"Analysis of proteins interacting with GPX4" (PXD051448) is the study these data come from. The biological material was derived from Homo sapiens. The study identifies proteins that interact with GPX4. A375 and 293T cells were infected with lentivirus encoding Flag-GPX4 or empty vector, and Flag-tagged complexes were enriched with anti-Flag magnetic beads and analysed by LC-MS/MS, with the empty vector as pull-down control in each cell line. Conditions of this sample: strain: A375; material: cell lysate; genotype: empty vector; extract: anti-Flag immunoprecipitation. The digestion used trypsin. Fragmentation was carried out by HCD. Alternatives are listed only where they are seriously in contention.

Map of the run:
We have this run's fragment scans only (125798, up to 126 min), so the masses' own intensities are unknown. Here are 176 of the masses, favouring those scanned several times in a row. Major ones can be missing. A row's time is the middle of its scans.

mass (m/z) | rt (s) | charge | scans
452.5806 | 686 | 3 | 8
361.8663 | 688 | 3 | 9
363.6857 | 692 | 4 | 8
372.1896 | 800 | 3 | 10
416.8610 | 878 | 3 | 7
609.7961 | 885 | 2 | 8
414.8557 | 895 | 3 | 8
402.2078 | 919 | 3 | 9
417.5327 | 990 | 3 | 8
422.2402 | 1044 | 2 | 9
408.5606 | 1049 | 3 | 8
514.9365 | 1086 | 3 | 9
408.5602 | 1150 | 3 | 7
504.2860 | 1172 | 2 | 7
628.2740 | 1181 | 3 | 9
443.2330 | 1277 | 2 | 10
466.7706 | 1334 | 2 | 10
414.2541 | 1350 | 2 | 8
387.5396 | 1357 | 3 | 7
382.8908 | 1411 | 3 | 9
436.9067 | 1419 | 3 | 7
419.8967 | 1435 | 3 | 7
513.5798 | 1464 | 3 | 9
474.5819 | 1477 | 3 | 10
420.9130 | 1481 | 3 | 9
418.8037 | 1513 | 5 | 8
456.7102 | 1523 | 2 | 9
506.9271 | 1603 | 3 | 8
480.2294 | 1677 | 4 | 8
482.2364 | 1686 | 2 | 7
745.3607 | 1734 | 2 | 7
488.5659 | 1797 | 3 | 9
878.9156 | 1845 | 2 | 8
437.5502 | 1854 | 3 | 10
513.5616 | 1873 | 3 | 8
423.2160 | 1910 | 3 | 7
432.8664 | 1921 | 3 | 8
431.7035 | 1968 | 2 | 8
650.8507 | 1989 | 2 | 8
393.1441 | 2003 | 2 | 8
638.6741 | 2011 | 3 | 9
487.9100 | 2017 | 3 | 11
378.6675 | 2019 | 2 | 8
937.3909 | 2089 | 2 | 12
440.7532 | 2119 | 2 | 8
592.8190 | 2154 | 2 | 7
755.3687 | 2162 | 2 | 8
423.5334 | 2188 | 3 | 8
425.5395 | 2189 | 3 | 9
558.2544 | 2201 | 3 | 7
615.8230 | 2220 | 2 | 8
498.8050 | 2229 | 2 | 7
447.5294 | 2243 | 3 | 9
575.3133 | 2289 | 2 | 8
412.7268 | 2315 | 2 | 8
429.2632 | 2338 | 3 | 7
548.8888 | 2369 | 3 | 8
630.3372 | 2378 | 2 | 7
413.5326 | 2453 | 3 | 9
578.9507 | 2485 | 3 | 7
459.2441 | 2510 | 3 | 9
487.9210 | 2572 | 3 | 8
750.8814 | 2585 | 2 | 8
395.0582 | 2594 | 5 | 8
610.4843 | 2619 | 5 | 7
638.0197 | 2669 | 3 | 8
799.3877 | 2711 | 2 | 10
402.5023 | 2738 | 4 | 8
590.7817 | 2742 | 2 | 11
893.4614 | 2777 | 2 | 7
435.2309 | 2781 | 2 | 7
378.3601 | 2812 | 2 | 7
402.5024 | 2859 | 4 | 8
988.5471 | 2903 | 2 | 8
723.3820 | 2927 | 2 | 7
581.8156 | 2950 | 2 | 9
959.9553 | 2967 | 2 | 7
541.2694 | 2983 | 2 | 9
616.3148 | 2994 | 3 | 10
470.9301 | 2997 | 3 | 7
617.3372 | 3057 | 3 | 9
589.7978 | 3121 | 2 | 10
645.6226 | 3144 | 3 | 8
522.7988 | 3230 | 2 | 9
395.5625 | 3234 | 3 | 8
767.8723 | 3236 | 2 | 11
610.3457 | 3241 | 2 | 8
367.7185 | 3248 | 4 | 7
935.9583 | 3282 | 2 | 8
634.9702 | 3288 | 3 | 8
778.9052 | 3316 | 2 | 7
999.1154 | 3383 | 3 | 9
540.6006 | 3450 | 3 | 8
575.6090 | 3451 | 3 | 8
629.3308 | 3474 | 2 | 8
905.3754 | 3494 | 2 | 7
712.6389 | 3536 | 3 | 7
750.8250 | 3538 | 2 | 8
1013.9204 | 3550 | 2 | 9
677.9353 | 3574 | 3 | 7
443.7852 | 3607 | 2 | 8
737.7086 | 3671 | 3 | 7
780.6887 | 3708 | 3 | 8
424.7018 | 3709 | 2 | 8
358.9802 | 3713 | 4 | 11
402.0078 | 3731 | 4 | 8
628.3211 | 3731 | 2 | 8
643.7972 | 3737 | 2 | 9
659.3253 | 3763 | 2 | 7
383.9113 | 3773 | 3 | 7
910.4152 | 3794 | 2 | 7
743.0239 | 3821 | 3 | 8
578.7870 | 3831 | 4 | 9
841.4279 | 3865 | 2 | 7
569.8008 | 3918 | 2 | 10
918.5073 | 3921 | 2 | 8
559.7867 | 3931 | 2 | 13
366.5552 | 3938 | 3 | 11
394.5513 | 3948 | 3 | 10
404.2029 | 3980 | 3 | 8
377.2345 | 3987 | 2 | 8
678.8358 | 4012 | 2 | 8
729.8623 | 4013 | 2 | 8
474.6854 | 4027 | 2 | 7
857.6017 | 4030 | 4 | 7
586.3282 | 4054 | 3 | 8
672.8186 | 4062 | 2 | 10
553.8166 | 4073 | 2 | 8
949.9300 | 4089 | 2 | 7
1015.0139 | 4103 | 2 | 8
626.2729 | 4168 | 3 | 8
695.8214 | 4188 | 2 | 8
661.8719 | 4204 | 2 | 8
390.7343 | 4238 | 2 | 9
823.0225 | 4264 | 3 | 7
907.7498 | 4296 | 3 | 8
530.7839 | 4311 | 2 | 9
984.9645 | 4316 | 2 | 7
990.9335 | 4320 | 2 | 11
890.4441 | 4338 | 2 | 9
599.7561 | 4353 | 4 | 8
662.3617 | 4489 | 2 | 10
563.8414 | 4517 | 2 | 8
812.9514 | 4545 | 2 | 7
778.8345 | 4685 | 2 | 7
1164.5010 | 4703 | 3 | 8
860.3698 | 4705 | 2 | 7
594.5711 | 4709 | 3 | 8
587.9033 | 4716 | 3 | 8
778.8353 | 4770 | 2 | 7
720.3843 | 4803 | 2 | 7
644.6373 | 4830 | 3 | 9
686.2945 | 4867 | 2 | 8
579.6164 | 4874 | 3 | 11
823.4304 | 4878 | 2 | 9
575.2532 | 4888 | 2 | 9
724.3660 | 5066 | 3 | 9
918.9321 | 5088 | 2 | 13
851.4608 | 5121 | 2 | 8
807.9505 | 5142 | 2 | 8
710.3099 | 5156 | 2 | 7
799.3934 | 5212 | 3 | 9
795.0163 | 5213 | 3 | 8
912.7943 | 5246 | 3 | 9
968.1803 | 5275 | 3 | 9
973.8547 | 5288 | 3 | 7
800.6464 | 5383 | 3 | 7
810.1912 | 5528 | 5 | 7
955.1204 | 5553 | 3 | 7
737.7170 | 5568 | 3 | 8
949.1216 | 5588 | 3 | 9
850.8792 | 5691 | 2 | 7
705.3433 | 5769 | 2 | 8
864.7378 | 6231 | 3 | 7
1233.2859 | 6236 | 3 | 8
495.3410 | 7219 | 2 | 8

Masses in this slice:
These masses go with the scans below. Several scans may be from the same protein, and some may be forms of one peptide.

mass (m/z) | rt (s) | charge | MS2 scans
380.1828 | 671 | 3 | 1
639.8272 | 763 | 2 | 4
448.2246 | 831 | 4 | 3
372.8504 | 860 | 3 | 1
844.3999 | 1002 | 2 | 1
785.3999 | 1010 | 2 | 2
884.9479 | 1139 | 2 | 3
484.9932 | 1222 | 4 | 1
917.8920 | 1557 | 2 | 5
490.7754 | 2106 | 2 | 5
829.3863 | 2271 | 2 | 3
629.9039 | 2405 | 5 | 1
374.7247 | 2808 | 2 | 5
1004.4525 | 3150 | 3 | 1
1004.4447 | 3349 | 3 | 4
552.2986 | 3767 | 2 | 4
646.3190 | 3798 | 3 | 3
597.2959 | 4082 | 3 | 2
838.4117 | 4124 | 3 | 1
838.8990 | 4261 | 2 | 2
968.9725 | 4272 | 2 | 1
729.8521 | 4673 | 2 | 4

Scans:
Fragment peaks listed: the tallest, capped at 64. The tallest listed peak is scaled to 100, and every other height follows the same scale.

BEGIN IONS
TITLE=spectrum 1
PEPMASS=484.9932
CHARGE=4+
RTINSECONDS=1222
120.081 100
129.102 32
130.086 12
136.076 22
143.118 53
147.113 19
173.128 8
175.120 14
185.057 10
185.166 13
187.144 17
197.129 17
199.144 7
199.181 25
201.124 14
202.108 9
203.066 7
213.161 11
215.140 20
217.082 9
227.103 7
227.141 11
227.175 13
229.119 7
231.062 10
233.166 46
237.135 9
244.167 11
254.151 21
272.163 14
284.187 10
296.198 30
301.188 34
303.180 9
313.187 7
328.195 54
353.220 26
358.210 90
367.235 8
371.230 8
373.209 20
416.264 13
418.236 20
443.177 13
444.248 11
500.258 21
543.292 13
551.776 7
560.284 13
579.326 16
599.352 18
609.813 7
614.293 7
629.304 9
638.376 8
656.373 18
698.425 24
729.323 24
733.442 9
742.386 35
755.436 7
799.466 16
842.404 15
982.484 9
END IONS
Putative peptide: FIDDVEVHTAQTHAPEK
Chance of being right: 85%
Fragment annotation:
120.081 immonium F
129.102 y1-H2O
130.086 y1-NH3
147.113 y1
233.166 a2
373.209 y3
444.248 y4
551.776 y10-NH3++
560.284 y10++
609.813 y11++
982.484 y9

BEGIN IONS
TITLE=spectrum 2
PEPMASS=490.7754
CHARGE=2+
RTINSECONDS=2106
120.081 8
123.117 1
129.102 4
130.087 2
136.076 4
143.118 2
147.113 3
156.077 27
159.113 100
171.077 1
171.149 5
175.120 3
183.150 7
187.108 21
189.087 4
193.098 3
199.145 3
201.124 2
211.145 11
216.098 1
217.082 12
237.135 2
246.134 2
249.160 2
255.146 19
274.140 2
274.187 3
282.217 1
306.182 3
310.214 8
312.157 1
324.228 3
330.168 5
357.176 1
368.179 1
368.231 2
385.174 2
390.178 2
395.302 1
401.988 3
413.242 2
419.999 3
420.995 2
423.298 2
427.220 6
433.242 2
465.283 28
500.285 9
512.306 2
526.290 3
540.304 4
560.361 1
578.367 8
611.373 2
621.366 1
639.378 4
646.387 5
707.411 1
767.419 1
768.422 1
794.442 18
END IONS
Putative peptide: SVSELPIVH
Chance of being right: 99%
Fragment annotation:
156.077 y1
159.113 a2
183.150 internal-LP-CO
187.108 b2
189.087 internal-SE-CO
211.145 internal-LP
217.082 internal-SE
237.135 y2-H2O
255.146 y2
274.140 b3
310.214 internal-PIV
312.157 internal-SEL-H2O
324.228 internal-LPI
330.168 internal-SEL
368.231 y3
385.174 b4-H2O
423.298 internal-LPIV
427.220 internal-SELP
465.283 y4
578.367 y5
707.411 y6
794.442 y7

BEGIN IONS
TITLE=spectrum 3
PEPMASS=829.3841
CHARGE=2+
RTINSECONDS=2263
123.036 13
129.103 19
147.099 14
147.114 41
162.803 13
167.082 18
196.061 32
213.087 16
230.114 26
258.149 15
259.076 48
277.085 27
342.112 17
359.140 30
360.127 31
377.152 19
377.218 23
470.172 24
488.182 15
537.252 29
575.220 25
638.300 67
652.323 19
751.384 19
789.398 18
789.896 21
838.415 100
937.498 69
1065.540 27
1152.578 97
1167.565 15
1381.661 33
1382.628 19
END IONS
Putative peptide: EM(+15.99)TQSQVSITC(+57.02)MVK
Chance of being right: 99%
Fragment annotation:
129.103 y1-H2O
147.114 y1
213.087 b2-CH4SO
230.114 internal-TQ
259.076 b2-H2O
277.085 b2
360.127 b3-H2O
377.218 y3
488.182 b4-H2O
537.252 y4
575.220 b5-H2O
638.300 y5
751.384 y6
838.415 y7
937.498 y8
1065.540 y9
1152.578 y10

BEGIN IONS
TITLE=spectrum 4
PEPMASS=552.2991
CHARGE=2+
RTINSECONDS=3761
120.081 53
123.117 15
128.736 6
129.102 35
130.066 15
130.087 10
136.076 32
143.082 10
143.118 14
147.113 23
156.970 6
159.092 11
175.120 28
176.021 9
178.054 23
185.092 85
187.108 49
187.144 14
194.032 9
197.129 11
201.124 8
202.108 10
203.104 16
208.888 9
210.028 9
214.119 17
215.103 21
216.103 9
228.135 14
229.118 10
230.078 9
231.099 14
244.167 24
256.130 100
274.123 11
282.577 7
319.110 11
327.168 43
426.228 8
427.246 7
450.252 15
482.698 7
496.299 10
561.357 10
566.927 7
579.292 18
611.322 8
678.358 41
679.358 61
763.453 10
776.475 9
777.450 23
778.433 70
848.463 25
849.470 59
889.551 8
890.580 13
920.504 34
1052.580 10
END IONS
Putative peptide: (+42.01)-AAAAVVEFQR
Chance of being right: 99%
Fragment annotation:
120.081 immonium F
175.120 y1
185.092 b2
214.119 internal-AAA
228.135 a3
256.130 b3
327.168 b4
426.228 b5
450.252 y3
579.292 y4
678.358 y5
848.463 y7

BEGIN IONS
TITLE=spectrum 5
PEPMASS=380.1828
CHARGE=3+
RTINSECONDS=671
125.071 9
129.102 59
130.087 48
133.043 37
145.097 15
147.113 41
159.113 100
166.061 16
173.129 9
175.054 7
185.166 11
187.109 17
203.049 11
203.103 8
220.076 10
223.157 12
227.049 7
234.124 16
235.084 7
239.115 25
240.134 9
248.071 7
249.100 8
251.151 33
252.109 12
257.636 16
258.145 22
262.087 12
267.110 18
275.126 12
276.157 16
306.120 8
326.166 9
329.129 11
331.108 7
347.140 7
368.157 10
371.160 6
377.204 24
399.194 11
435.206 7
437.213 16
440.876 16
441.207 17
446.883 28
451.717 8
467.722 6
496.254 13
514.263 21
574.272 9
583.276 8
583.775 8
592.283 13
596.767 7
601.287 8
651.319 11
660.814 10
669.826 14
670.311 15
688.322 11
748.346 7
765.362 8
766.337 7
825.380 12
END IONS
Putative peptide: KPM(+15.99)KC(+57.02)SN(+0.98)EK
Chance of being right: 55%
Other contenders: KPM(+15.99)KC(+57.02)SNEK at M+1 (25%)
Fragment annotation, assuming the first:
129.102 y1-H2O
130.087 y1-NH3
133.043 immonium C(cam)
147.113 y1
251.151 b4++
258.145 y2-H2O
276.157 y2
748.346 b6
766.337 y6

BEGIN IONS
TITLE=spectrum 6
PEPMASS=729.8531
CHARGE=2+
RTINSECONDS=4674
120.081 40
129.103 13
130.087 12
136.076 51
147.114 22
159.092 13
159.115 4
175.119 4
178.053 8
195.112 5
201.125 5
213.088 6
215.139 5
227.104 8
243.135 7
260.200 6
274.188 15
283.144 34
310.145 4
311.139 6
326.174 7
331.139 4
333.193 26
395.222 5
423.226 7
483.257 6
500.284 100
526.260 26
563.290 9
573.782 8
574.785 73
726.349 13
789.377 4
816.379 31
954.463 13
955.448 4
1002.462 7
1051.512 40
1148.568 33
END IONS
Putative peptide: FYPPDIYTEWK
Chance of being right: 99%
Fragment annotation:
120.081 immonium F
129.103 y1-H2O
130.087 y1-NH3
136.076 immonium Y
147.114 y1
159.092 immonium W
195.112 internal-PP
213.088 internal-PD
283.144 a2
311.139 b2
326.174 internal-PDI
333.193 y2
423.226 internal-PPDI
526.260 y8++
563.290 y4
574.785 y9++
726.349 y5
954.463 y7
1051.512 y8
1148.568 y9

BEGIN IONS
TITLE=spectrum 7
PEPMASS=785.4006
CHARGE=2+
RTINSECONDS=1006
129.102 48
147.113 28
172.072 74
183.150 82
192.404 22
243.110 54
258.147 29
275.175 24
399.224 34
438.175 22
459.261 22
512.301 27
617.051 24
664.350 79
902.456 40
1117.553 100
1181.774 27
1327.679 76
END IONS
Putative peptide: NGAPISQGVDTANPTK
Chance of being right: 90%
Fragment annotation:
129.102 y1-H2O
147.113 y1
172.072 b2
243.110 b3
459.261 y4
664.350 y13++
902.456 y9
1117.553 y11
1327.679 y13

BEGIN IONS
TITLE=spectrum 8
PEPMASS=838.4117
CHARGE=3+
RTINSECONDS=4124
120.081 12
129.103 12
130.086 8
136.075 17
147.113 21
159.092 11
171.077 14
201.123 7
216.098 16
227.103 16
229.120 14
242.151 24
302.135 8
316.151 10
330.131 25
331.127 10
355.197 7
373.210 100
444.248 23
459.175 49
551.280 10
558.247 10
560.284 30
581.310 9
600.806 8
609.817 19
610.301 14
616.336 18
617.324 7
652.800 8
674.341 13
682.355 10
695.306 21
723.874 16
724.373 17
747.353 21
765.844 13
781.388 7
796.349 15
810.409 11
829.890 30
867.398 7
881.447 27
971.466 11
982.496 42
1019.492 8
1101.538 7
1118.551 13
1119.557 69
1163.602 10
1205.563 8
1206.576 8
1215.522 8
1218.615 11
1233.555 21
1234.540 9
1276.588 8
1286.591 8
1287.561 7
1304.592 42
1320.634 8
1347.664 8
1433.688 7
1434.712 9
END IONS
Compared with scan 1, this peptide measures about 576.27 Da heavier. The peaks in common include that scan's y1, y3, y4, y9, y10++ and y11++.
Putative peptide: RFSWFIDDVEVHTAQTHAPEK
Chance of being right: 99%
Fragment annotation:
120.081 immonium F
129.103 y1-H2O
130.086 y1-NH3
147.113 y1
159.092 immonium W
201.123 internal-ID-CO
227.103 internal-PE
229.120 internal-ID
330.131 internal-DDV
355.197 y3-H2O
373.210 y3
444.248 y4
459.175 internal-DDVE
551.280 y10-H2O++
560.284 y10++
581.310 y5
600.806 y11-H2O++
609.817 y11++
674.341 y12++
682.355 y6
723.874 y13++
724.373 y13++ isotope
781.388 y14++
810.409 y7
829.890 y15-H2O++
881.447 y8
982.496 y9
1101.538 y10-H2O
1119.557 y10
1218.615 y11
1347.664 y12

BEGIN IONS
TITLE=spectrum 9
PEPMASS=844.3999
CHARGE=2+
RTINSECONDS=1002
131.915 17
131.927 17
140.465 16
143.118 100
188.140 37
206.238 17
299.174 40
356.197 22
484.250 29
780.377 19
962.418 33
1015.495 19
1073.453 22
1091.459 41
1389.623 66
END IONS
Putative peptide: (+57.02)-LQGQLEQGDDTAAER
Chance of being right: 40%
Fragment annotation:
143.118 a1
299.174 b2
356.197 b3
484.250 b4
962.418 y9
1073.453 y10-H2O
1091.459 y10
1389.623 y13

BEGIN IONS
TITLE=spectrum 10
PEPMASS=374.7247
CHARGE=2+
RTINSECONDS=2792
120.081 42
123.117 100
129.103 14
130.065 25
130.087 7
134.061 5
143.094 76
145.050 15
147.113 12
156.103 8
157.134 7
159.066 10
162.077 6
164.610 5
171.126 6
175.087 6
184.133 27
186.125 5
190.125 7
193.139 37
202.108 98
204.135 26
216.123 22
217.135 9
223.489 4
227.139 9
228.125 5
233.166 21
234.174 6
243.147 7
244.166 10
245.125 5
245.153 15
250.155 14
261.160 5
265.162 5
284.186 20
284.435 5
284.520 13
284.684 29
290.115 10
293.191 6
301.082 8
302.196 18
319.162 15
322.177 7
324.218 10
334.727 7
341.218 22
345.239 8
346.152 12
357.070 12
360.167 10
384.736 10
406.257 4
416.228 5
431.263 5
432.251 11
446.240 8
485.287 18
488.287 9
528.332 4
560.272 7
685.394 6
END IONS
Putative peptide: FLGIGNK
Chance of being right: 90%
Fragment annotation:
120.081 immonium F
129.103 y1-H2O
130.087 y1-NH3
147.113 y1
233.166 a2
243.147 b2-H2O
261.160 b2
431.263 b4
488.287 b5

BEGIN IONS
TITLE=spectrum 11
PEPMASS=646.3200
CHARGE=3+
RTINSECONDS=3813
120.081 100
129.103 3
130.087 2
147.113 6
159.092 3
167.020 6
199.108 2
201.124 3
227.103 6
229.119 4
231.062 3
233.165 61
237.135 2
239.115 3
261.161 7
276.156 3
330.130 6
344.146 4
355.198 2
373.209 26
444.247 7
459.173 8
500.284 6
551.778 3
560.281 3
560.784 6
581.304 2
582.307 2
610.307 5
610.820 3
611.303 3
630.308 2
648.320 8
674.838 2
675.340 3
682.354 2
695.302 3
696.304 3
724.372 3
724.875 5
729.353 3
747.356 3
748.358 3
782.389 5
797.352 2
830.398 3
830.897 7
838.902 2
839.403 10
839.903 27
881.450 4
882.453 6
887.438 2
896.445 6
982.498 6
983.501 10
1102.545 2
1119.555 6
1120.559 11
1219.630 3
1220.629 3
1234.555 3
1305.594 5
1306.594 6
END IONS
The same neutral mass as scan 1, at another charge, but 43 min later. Shared peaks include that scan's y1, y3, y4, y9 and y10++.
Putative peptide: FIDDVEVHTAQTHAPEK
Chance of being right: 99%
Fragment annotation:
120.081 immonium F
129.103 y1-H2O
130.087 y1-NH3
147.113 y1
199.108 internal-PE-CO
201.124 internal-ID-CO
227.103 internal-PE
229.119 internal-ID
231.062 internal-DD
233.165 a2
237.135 internal-VH
239.115 internal-HT
261.161 b2
276.156 y2
330.130 internal-DDV
344.146 internal-IDD
355.198 y3-H2O
373.209 y3
444.247 y4
459.173 internal-DDVE
560.281 y10++
581.304 y5
682.354 y6
747.356 b13++
838.902 y15++
881.450 y8
982.498 y9
1119.555 y10

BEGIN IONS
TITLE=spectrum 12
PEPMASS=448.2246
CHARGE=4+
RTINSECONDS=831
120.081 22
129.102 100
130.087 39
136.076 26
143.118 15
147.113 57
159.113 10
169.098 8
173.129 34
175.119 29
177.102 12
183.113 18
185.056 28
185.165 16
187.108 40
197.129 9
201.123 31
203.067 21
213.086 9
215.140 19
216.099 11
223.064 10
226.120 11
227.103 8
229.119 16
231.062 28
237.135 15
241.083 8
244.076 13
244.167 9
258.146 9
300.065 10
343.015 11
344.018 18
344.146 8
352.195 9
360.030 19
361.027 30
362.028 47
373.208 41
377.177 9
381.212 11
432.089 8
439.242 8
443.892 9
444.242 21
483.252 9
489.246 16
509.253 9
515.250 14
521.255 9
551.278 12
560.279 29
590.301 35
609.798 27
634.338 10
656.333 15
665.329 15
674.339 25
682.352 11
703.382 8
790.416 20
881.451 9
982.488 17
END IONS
Compared with scan 11, this peptide measures about 147.07 Da lighter. The peaks in common include scan 11's y1, y3, y4, y6, y8, y9 and y10++.
Putative peptide: IDDVEVHTAQTHAPEK
Chance of being right: 99%
Fragment annotation:
129.102 y1-H2O
130.087 y1-NH3
147.113 y1
187.108 y3++
201.123 a2
229.119 b2
258.146 y2-H2O
344.146 b3
373.208 y3
444.242 y4
521.255 y14+++
551.278 y10-H2O++
560.279 y10++
665.329 y6-NH3
674.339 y12++
682.352 y6
881.451 y8
982.488 y9

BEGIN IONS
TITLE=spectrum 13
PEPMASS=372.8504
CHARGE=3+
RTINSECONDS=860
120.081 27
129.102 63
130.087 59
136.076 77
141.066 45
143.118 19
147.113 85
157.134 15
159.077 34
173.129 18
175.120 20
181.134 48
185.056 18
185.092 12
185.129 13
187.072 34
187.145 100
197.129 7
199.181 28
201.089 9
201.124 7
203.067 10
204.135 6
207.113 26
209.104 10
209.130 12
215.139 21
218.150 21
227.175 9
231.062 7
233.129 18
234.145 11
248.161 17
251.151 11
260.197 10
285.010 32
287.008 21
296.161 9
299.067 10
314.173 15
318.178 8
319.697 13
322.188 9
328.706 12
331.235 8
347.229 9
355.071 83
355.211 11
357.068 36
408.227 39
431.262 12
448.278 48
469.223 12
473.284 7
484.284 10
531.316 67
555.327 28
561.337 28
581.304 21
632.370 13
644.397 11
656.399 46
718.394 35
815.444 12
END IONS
Putative peptide: ADDPYAHLSK
Chance of being right: 99%
Fragment annotation:
129.102 y1-H2O
130.087 y1-NH3
136.076 immonium Y
147.113 y1
159.077 a2
187.072 b2
234.145 y2
322.188 internal-AHL
347.229 y3
408.227 y7++
469.223 internal-PYAH
484.284 y4
555.327 y5
718.394 y6
815.444 y7

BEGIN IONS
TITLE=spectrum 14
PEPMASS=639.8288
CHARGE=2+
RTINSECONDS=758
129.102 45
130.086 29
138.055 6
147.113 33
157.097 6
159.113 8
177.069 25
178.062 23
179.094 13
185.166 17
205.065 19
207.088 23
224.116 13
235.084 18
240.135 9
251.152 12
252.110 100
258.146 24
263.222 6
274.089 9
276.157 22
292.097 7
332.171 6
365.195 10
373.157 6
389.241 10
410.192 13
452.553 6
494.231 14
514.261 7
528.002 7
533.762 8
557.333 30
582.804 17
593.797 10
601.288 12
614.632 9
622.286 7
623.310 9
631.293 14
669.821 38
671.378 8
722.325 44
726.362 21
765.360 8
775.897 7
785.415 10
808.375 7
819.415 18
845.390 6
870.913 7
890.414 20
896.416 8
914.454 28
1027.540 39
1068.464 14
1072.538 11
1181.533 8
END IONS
Putative peptide: (+57.02)-GHLENNPALEK
Chance of being right: 85%
Fragment annotation:
129.102 y1-H2O
130.086 y1-NH3
147.113 y1
224.116 a2
251.152 internal-HL
252.110 b2
258.146 y2-H2O
276.157 y2
365.195 b3
389.241 y3
410.192 b7++
494.231 b4
557.333 y5
582.804 y10++
671.378 y6
722.325 b6
785.415 y7
890.414 b8
914.454 y8
1027.540 y9

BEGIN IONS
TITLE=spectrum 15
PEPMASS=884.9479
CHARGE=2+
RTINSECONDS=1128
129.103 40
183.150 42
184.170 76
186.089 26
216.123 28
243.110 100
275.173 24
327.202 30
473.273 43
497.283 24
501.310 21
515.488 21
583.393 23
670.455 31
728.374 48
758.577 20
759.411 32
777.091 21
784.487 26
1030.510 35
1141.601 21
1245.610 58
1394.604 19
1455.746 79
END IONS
Putative peptide: ANGAPISQGVDTANPTKQ
Chance of being right: 90%
Fragment annotation:
186.089 b2
243.110 b3
275.173 y2
327.202 internal-PTK
473.273 y4
728.374 y14++
759.411 y7
1030.510 y10
1245.610 y12
1455.746 y14

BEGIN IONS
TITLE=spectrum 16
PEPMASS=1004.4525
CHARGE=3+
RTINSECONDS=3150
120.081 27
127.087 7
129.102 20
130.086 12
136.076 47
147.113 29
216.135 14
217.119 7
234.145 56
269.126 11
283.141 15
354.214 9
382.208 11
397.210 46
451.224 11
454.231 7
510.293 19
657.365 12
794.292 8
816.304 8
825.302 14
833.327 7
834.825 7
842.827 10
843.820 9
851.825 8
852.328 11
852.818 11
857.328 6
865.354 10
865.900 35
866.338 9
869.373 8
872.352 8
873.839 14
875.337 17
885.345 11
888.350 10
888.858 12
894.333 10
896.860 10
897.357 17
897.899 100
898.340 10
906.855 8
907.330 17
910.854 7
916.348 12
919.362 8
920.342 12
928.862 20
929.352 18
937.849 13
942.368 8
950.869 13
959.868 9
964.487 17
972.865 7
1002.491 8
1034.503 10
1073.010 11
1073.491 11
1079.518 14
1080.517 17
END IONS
Putative peptide: NGQPQENYKNTPPTM(+15.99)DTDGSYFLYSK
Chance of being right: 80%
Fragment annotation:
120.081 immonium F
129.102 y1-H2O
130.086 y1-NH3
136.076 immonium Y
147.113 y1
216.135 y2-H2O
217.119 y2-NH3
234.145 y2
283.141 internal-GQP
397.210 y3
454.231 y7++
510.293 y4
657.365 y5
869.373 y15++
964.487 y8
1079.518 y9
1080.517 y9 isotope

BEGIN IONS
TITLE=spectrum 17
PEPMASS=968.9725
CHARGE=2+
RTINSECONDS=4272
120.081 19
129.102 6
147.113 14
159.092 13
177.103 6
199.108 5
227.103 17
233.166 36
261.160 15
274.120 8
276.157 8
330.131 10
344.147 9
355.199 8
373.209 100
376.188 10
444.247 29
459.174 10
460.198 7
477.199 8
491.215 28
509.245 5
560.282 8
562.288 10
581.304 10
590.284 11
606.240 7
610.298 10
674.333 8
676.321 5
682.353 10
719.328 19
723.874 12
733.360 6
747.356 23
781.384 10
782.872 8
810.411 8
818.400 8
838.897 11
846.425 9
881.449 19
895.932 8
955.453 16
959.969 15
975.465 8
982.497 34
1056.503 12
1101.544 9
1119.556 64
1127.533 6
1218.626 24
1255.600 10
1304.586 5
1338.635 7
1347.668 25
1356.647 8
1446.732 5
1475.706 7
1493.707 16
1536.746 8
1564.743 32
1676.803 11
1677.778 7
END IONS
The same neutral mass as scan 11, in a different charge state, but 8 min later. Shared peaks include that scan's y4, y5, y6, y8, y9, y10, y10++ and y15++.
Putative peptide: FIDDVEVHTAQTHAPEK
Chance of being right: 99%
Fragment annotation:
120.081 immonium F
129.102 y1-H2O
147.113 y1
199.108 internal-PE-CO
227.103 internal-PE
233.166 a2
261.160 b2
276.157 y2
330.131 internal-DDV
344.147 internal-IDD
355.199 y3-H2O
373.209 y3
376.188 b3
444.247 y4
459.174 internal-DDVE
491.215 b4
560.282 y10++
562.288 a5
581.304 y5
590.284 b5
674.333 y12++
682.353 y6
719.328 b6
723.874 y13++
747.356 b13++
781.384 y14++
782.872 b14++
810.411 y7
818.400 b7
838.897 y15++
881.449 y8
955.453 b8
959.969 precursor-H2O++
982.497 y9
1056.503 b9
1101.544 y10-H2O
1119.556 y10
1127.533 b10
1218.626 y11
1255.600 b11
1338.635 b12-H2O
1347.668 y12
1356.647 b12
1446.732 y13
1475.706 b13-H2O
1493.707 b13
1536.746 a14
1564.743 b14
1676.803 y15

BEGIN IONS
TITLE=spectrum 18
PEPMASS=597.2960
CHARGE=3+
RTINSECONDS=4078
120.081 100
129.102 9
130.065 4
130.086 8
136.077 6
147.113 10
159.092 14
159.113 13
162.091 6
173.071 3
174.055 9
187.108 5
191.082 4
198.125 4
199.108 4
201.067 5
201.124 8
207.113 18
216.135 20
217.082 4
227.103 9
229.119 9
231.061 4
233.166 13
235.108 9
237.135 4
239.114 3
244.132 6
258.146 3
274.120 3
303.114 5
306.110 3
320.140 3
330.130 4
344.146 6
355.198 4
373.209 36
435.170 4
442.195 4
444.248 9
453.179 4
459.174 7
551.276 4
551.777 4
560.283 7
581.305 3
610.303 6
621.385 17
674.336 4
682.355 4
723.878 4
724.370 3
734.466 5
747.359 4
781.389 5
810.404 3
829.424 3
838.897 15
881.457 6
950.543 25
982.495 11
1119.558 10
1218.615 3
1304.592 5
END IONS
Same neutral mass as scan 12, at another charge, but 54 min later. Shared peaks include that scan's y3, y3++, y4, y6, y8, y9, y10++ and y12++.
Putative peptide: IDDVEVHTAQTHAPEK
Chance of being right: 99%
Fragment annotation:
129.102 y1-H2O
130.065 y2-NH3++
130.086 y1-NH3
147.113 y1
187.108 y3++
201.124 a2
229.119 b2
258.146 y2-H2O
330.130 internal-DDV
344.146 b3
355.198 y3-H2O
373.209 y3
444.248 y4
459.174 internal-DDVE
551.276 y10-H2O++
551.777 y10-NH3++
560.283 y10++
581.305 y5
674.336 y12++
682.355 y6
723.878 y13++
781.389 y14++
810.404 y7
838.897 y15++
881.457 y8
982.495 y9
1119.558 y10
1218.615 y11

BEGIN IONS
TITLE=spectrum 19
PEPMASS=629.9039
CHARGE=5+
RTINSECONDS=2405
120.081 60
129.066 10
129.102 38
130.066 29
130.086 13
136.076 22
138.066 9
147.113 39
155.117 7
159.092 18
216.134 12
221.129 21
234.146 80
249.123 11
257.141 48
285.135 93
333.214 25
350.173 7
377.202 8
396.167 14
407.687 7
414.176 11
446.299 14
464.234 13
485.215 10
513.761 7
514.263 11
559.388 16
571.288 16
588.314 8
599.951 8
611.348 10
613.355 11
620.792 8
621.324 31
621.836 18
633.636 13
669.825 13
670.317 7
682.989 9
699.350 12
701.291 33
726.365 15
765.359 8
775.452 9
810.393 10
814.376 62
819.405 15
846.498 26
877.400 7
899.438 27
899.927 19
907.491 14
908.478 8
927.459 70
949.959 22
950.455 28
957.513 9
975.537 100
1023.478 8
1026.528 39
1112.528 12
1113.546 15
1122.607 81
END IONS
Putative peptide: KEKWQQGNTFTC(+57.02)SVLHEGLHNHHTEK
Chance of being right: 90%
Fragment annotation:
120.081 immonium F
129.102 y1-H2O
130.066 y2-NH3++
130.086 y1-NH3
147.113 y1
159.092 immonium W
249.123 y4-NH3++
350.173 internal-TFT
377.202 y3
514.263 y4
599.951 y15+++
633.636 y16+++
669.825 y11++
726.365 y12++
765.359 y6
810.393 y14-H2O++
819.405 y14++
899.438 y15++
949.959 y16++
950.455 y16++ isotope
1023.478 y17++
1113.546 b19-H2O++
Probable co-eluting peptide: HFEATDILVSK [z=2] - y2 234.146, b2 285.135, y3 333.214, b3 414.176, y4 446.299, b4 485.215, b6 701.291, y7 775.452, b7 814.376, y8 846.498, b8 927.459, y9 975.537, b9 1026.528, y10 1122.607

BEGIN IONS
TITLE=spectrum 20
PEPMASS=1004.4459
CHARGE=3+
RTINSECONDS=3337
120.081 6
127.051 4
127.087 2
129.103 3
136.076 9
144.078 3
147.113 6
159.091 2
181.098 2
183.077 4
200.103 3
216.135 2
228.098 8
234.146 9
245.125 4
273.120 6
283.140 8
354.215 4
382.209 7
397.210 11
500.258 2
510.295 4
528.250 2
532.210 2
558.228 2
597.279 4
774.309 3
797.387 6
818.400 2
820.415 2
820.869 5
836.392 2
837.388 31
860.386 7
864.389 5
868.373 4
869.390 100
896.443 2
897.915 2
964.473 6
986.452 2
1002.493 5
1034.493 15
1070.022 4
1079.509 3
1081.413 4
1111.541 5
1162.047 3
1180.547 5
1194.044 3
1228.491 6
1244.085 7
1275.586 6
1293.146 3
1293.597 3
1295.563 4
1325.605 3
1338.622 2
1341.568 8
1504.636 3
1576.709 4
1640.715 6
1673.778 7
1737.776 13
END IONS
Putative peptide: NGQPQENYKNTPPTM(+15.99)DTDGSYFLYSK
Chance of being right: 85%
Other contenders: NGQPQENYKNTPP(+15.99)TMDTDGSYFLYSK (5%)
Fragment annotation, assuming the first:
120.081 immonium F
129.103 y1-H2O
136.076 immonium Y
144.078 a2
147.113 y1
216.135 y2-H2O
234.146 y2
283.140 internal-GQP
397.210 y3
510.295 y4
558.228 internal-PPTM(+15.99)D
820.415 y6
820.869 y14++
837.388 y15-CH4SO++
860.386 y15-H2O++
869.390 y15++
964.473 y8
1079.509 y9
1180.547 y10
1295.563 y11
1640.715 y14
1673.778 y15-CH4SO
1737.776 y15

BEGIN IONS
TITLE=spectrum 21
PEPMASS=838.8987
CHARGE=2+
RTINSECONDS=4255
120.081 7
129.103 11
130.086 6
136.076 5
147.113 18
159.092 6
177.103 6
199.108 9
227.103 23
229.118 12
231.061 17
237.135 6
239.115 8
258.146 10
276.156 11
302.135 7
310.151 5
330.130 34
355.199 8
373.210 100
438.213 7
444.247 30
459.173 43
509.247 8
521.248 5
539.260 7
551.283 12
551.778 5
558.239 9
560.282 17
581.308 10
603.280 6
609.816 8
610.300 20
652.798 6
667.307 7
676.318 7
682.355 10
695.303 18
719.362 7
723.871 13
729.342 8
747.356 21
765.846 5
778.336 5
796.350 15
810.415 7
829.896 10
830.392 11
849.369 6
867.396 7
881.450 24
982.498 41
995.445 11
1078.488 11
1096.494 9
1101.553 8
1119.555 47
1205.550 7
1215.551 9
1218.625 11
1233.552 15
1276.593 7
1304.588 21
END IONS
Against scan 18, the neutral mass is about 113.08 Da lighter. Shared peaks include scan 18's y6, y7, y8, y9, y10, y10++, y11 and y13++. Shifted by that mass: that scan's b3 to 231.061 (b2 here).
Putative peptide: DDVEVHTAQTHAPEK
Chance of being right: 99%
Fragment annotation:
129.103 y1-H2O
130.086 y1-NH3
147.113 y1
199.108 internal-PE-CO
227.103 internal-PE
229.118 internal-VE
231.061 b2
237.135 internal-VH
239.115 internal-HT
258.146 y2-H2O
276.156 y2
302.135 a3
310.151 internal-HTA
330.130 b3
355.199 y3-H2O
373.210 y3
438.213 internal-HTAQ
444.247 y4
459.173 b4
558.239 b5
560.282 y10++
581.308 y5
609.816 y11++
652.798 b12++
667.307 a6
682.355 y6
695.303 b6
723.871 y13++
765.846 b14++
778.336 b7-H2O
796.350 b7
810.415 y7
829.896 precursor-H2O++
830.392 precursor-NH3++
849.369 b8-H2O
881.450 y8
982.498 y9
995.445 b9
1078.488 b10-H2O
1096.494 b10
1101.553 y10-H2O
1119.555 y10
1205.550 a11
1215.551 b11-H2O
1218.625 y11
1233.552 b11
1276.593 a12
1304.588 b12

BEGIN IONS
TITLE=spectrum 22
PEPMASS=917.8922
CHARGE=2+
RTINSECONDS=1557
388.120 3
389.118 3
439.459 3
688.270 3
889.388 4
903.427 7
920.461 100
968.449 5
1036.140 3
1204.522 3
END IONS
Putative peptide: unassigned

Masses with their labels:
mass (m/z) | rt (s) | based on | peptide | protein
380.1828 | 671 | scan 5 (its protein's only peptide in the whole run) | KPM(+15.99)KC(+57.02)SN(+0.98)EK (uncertain) | ERCC6L2, if the peptide is right (rests on one peptide)
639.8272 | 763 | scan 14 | (+57.02)-GHLENNPALEK | RPLP0 (or a close relative)
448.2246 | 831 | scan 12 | IDDVEVHTAQTHAPEK | -
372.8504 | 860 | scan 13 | ADDPYAHLSK | ABCF1
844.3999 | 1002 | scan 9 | (+57.02)-LQGQLEQGDDTAAER (only a guess) | ABCF1, if the peptide is right
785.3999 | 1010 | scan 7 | NGAPISQGVDTANPTK | -
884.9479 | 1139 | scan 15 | ANGAPISQGVDTANPTKQ | -
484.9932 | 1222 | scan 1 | FIDDVEVHTAQTHAPEK | -
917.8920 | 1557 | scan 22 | unlabelled | -
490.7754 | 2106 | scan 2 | SVSELPIVH | -
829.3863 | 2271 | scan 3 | EM(+15.99)TQSQVSITC(+57.02)MVK | -
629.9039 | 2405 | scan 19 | KEKWQQGNTFTC(+57.02)SVLHEGLHNHHTEK | -
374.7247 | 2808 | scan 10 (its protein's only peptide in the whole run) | FLGIGNK | SAMD9 (rests on one peptide)
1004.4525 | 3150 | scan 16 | NGQPQENYKNTPPTM(+15.99)DTDGSYFLYSK (uncertain) | -
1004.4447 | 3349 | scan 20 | NGQPQENYKNTPPTM(+15.99)DTDGSYFLYSK (site uncertain) | -
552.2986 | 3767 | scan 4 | (+42.01)-AAAAVVEFQR | PSMD11
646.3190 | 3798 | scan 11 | FIDDVEVHTAQTHAPEK | -
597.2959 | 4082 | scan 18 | IDDVEVHTAQTHAPEK | -
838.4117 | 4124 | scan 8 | RFSWFIDDVEVHTAQTHAPEK | -
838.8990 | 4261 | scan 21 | DDVEVHTAQTHAPEK | -
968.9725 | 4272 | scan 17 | FIDDVEVHTAQTHAPEK | -
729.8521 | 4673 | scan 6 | FYPPDIYTEWK | -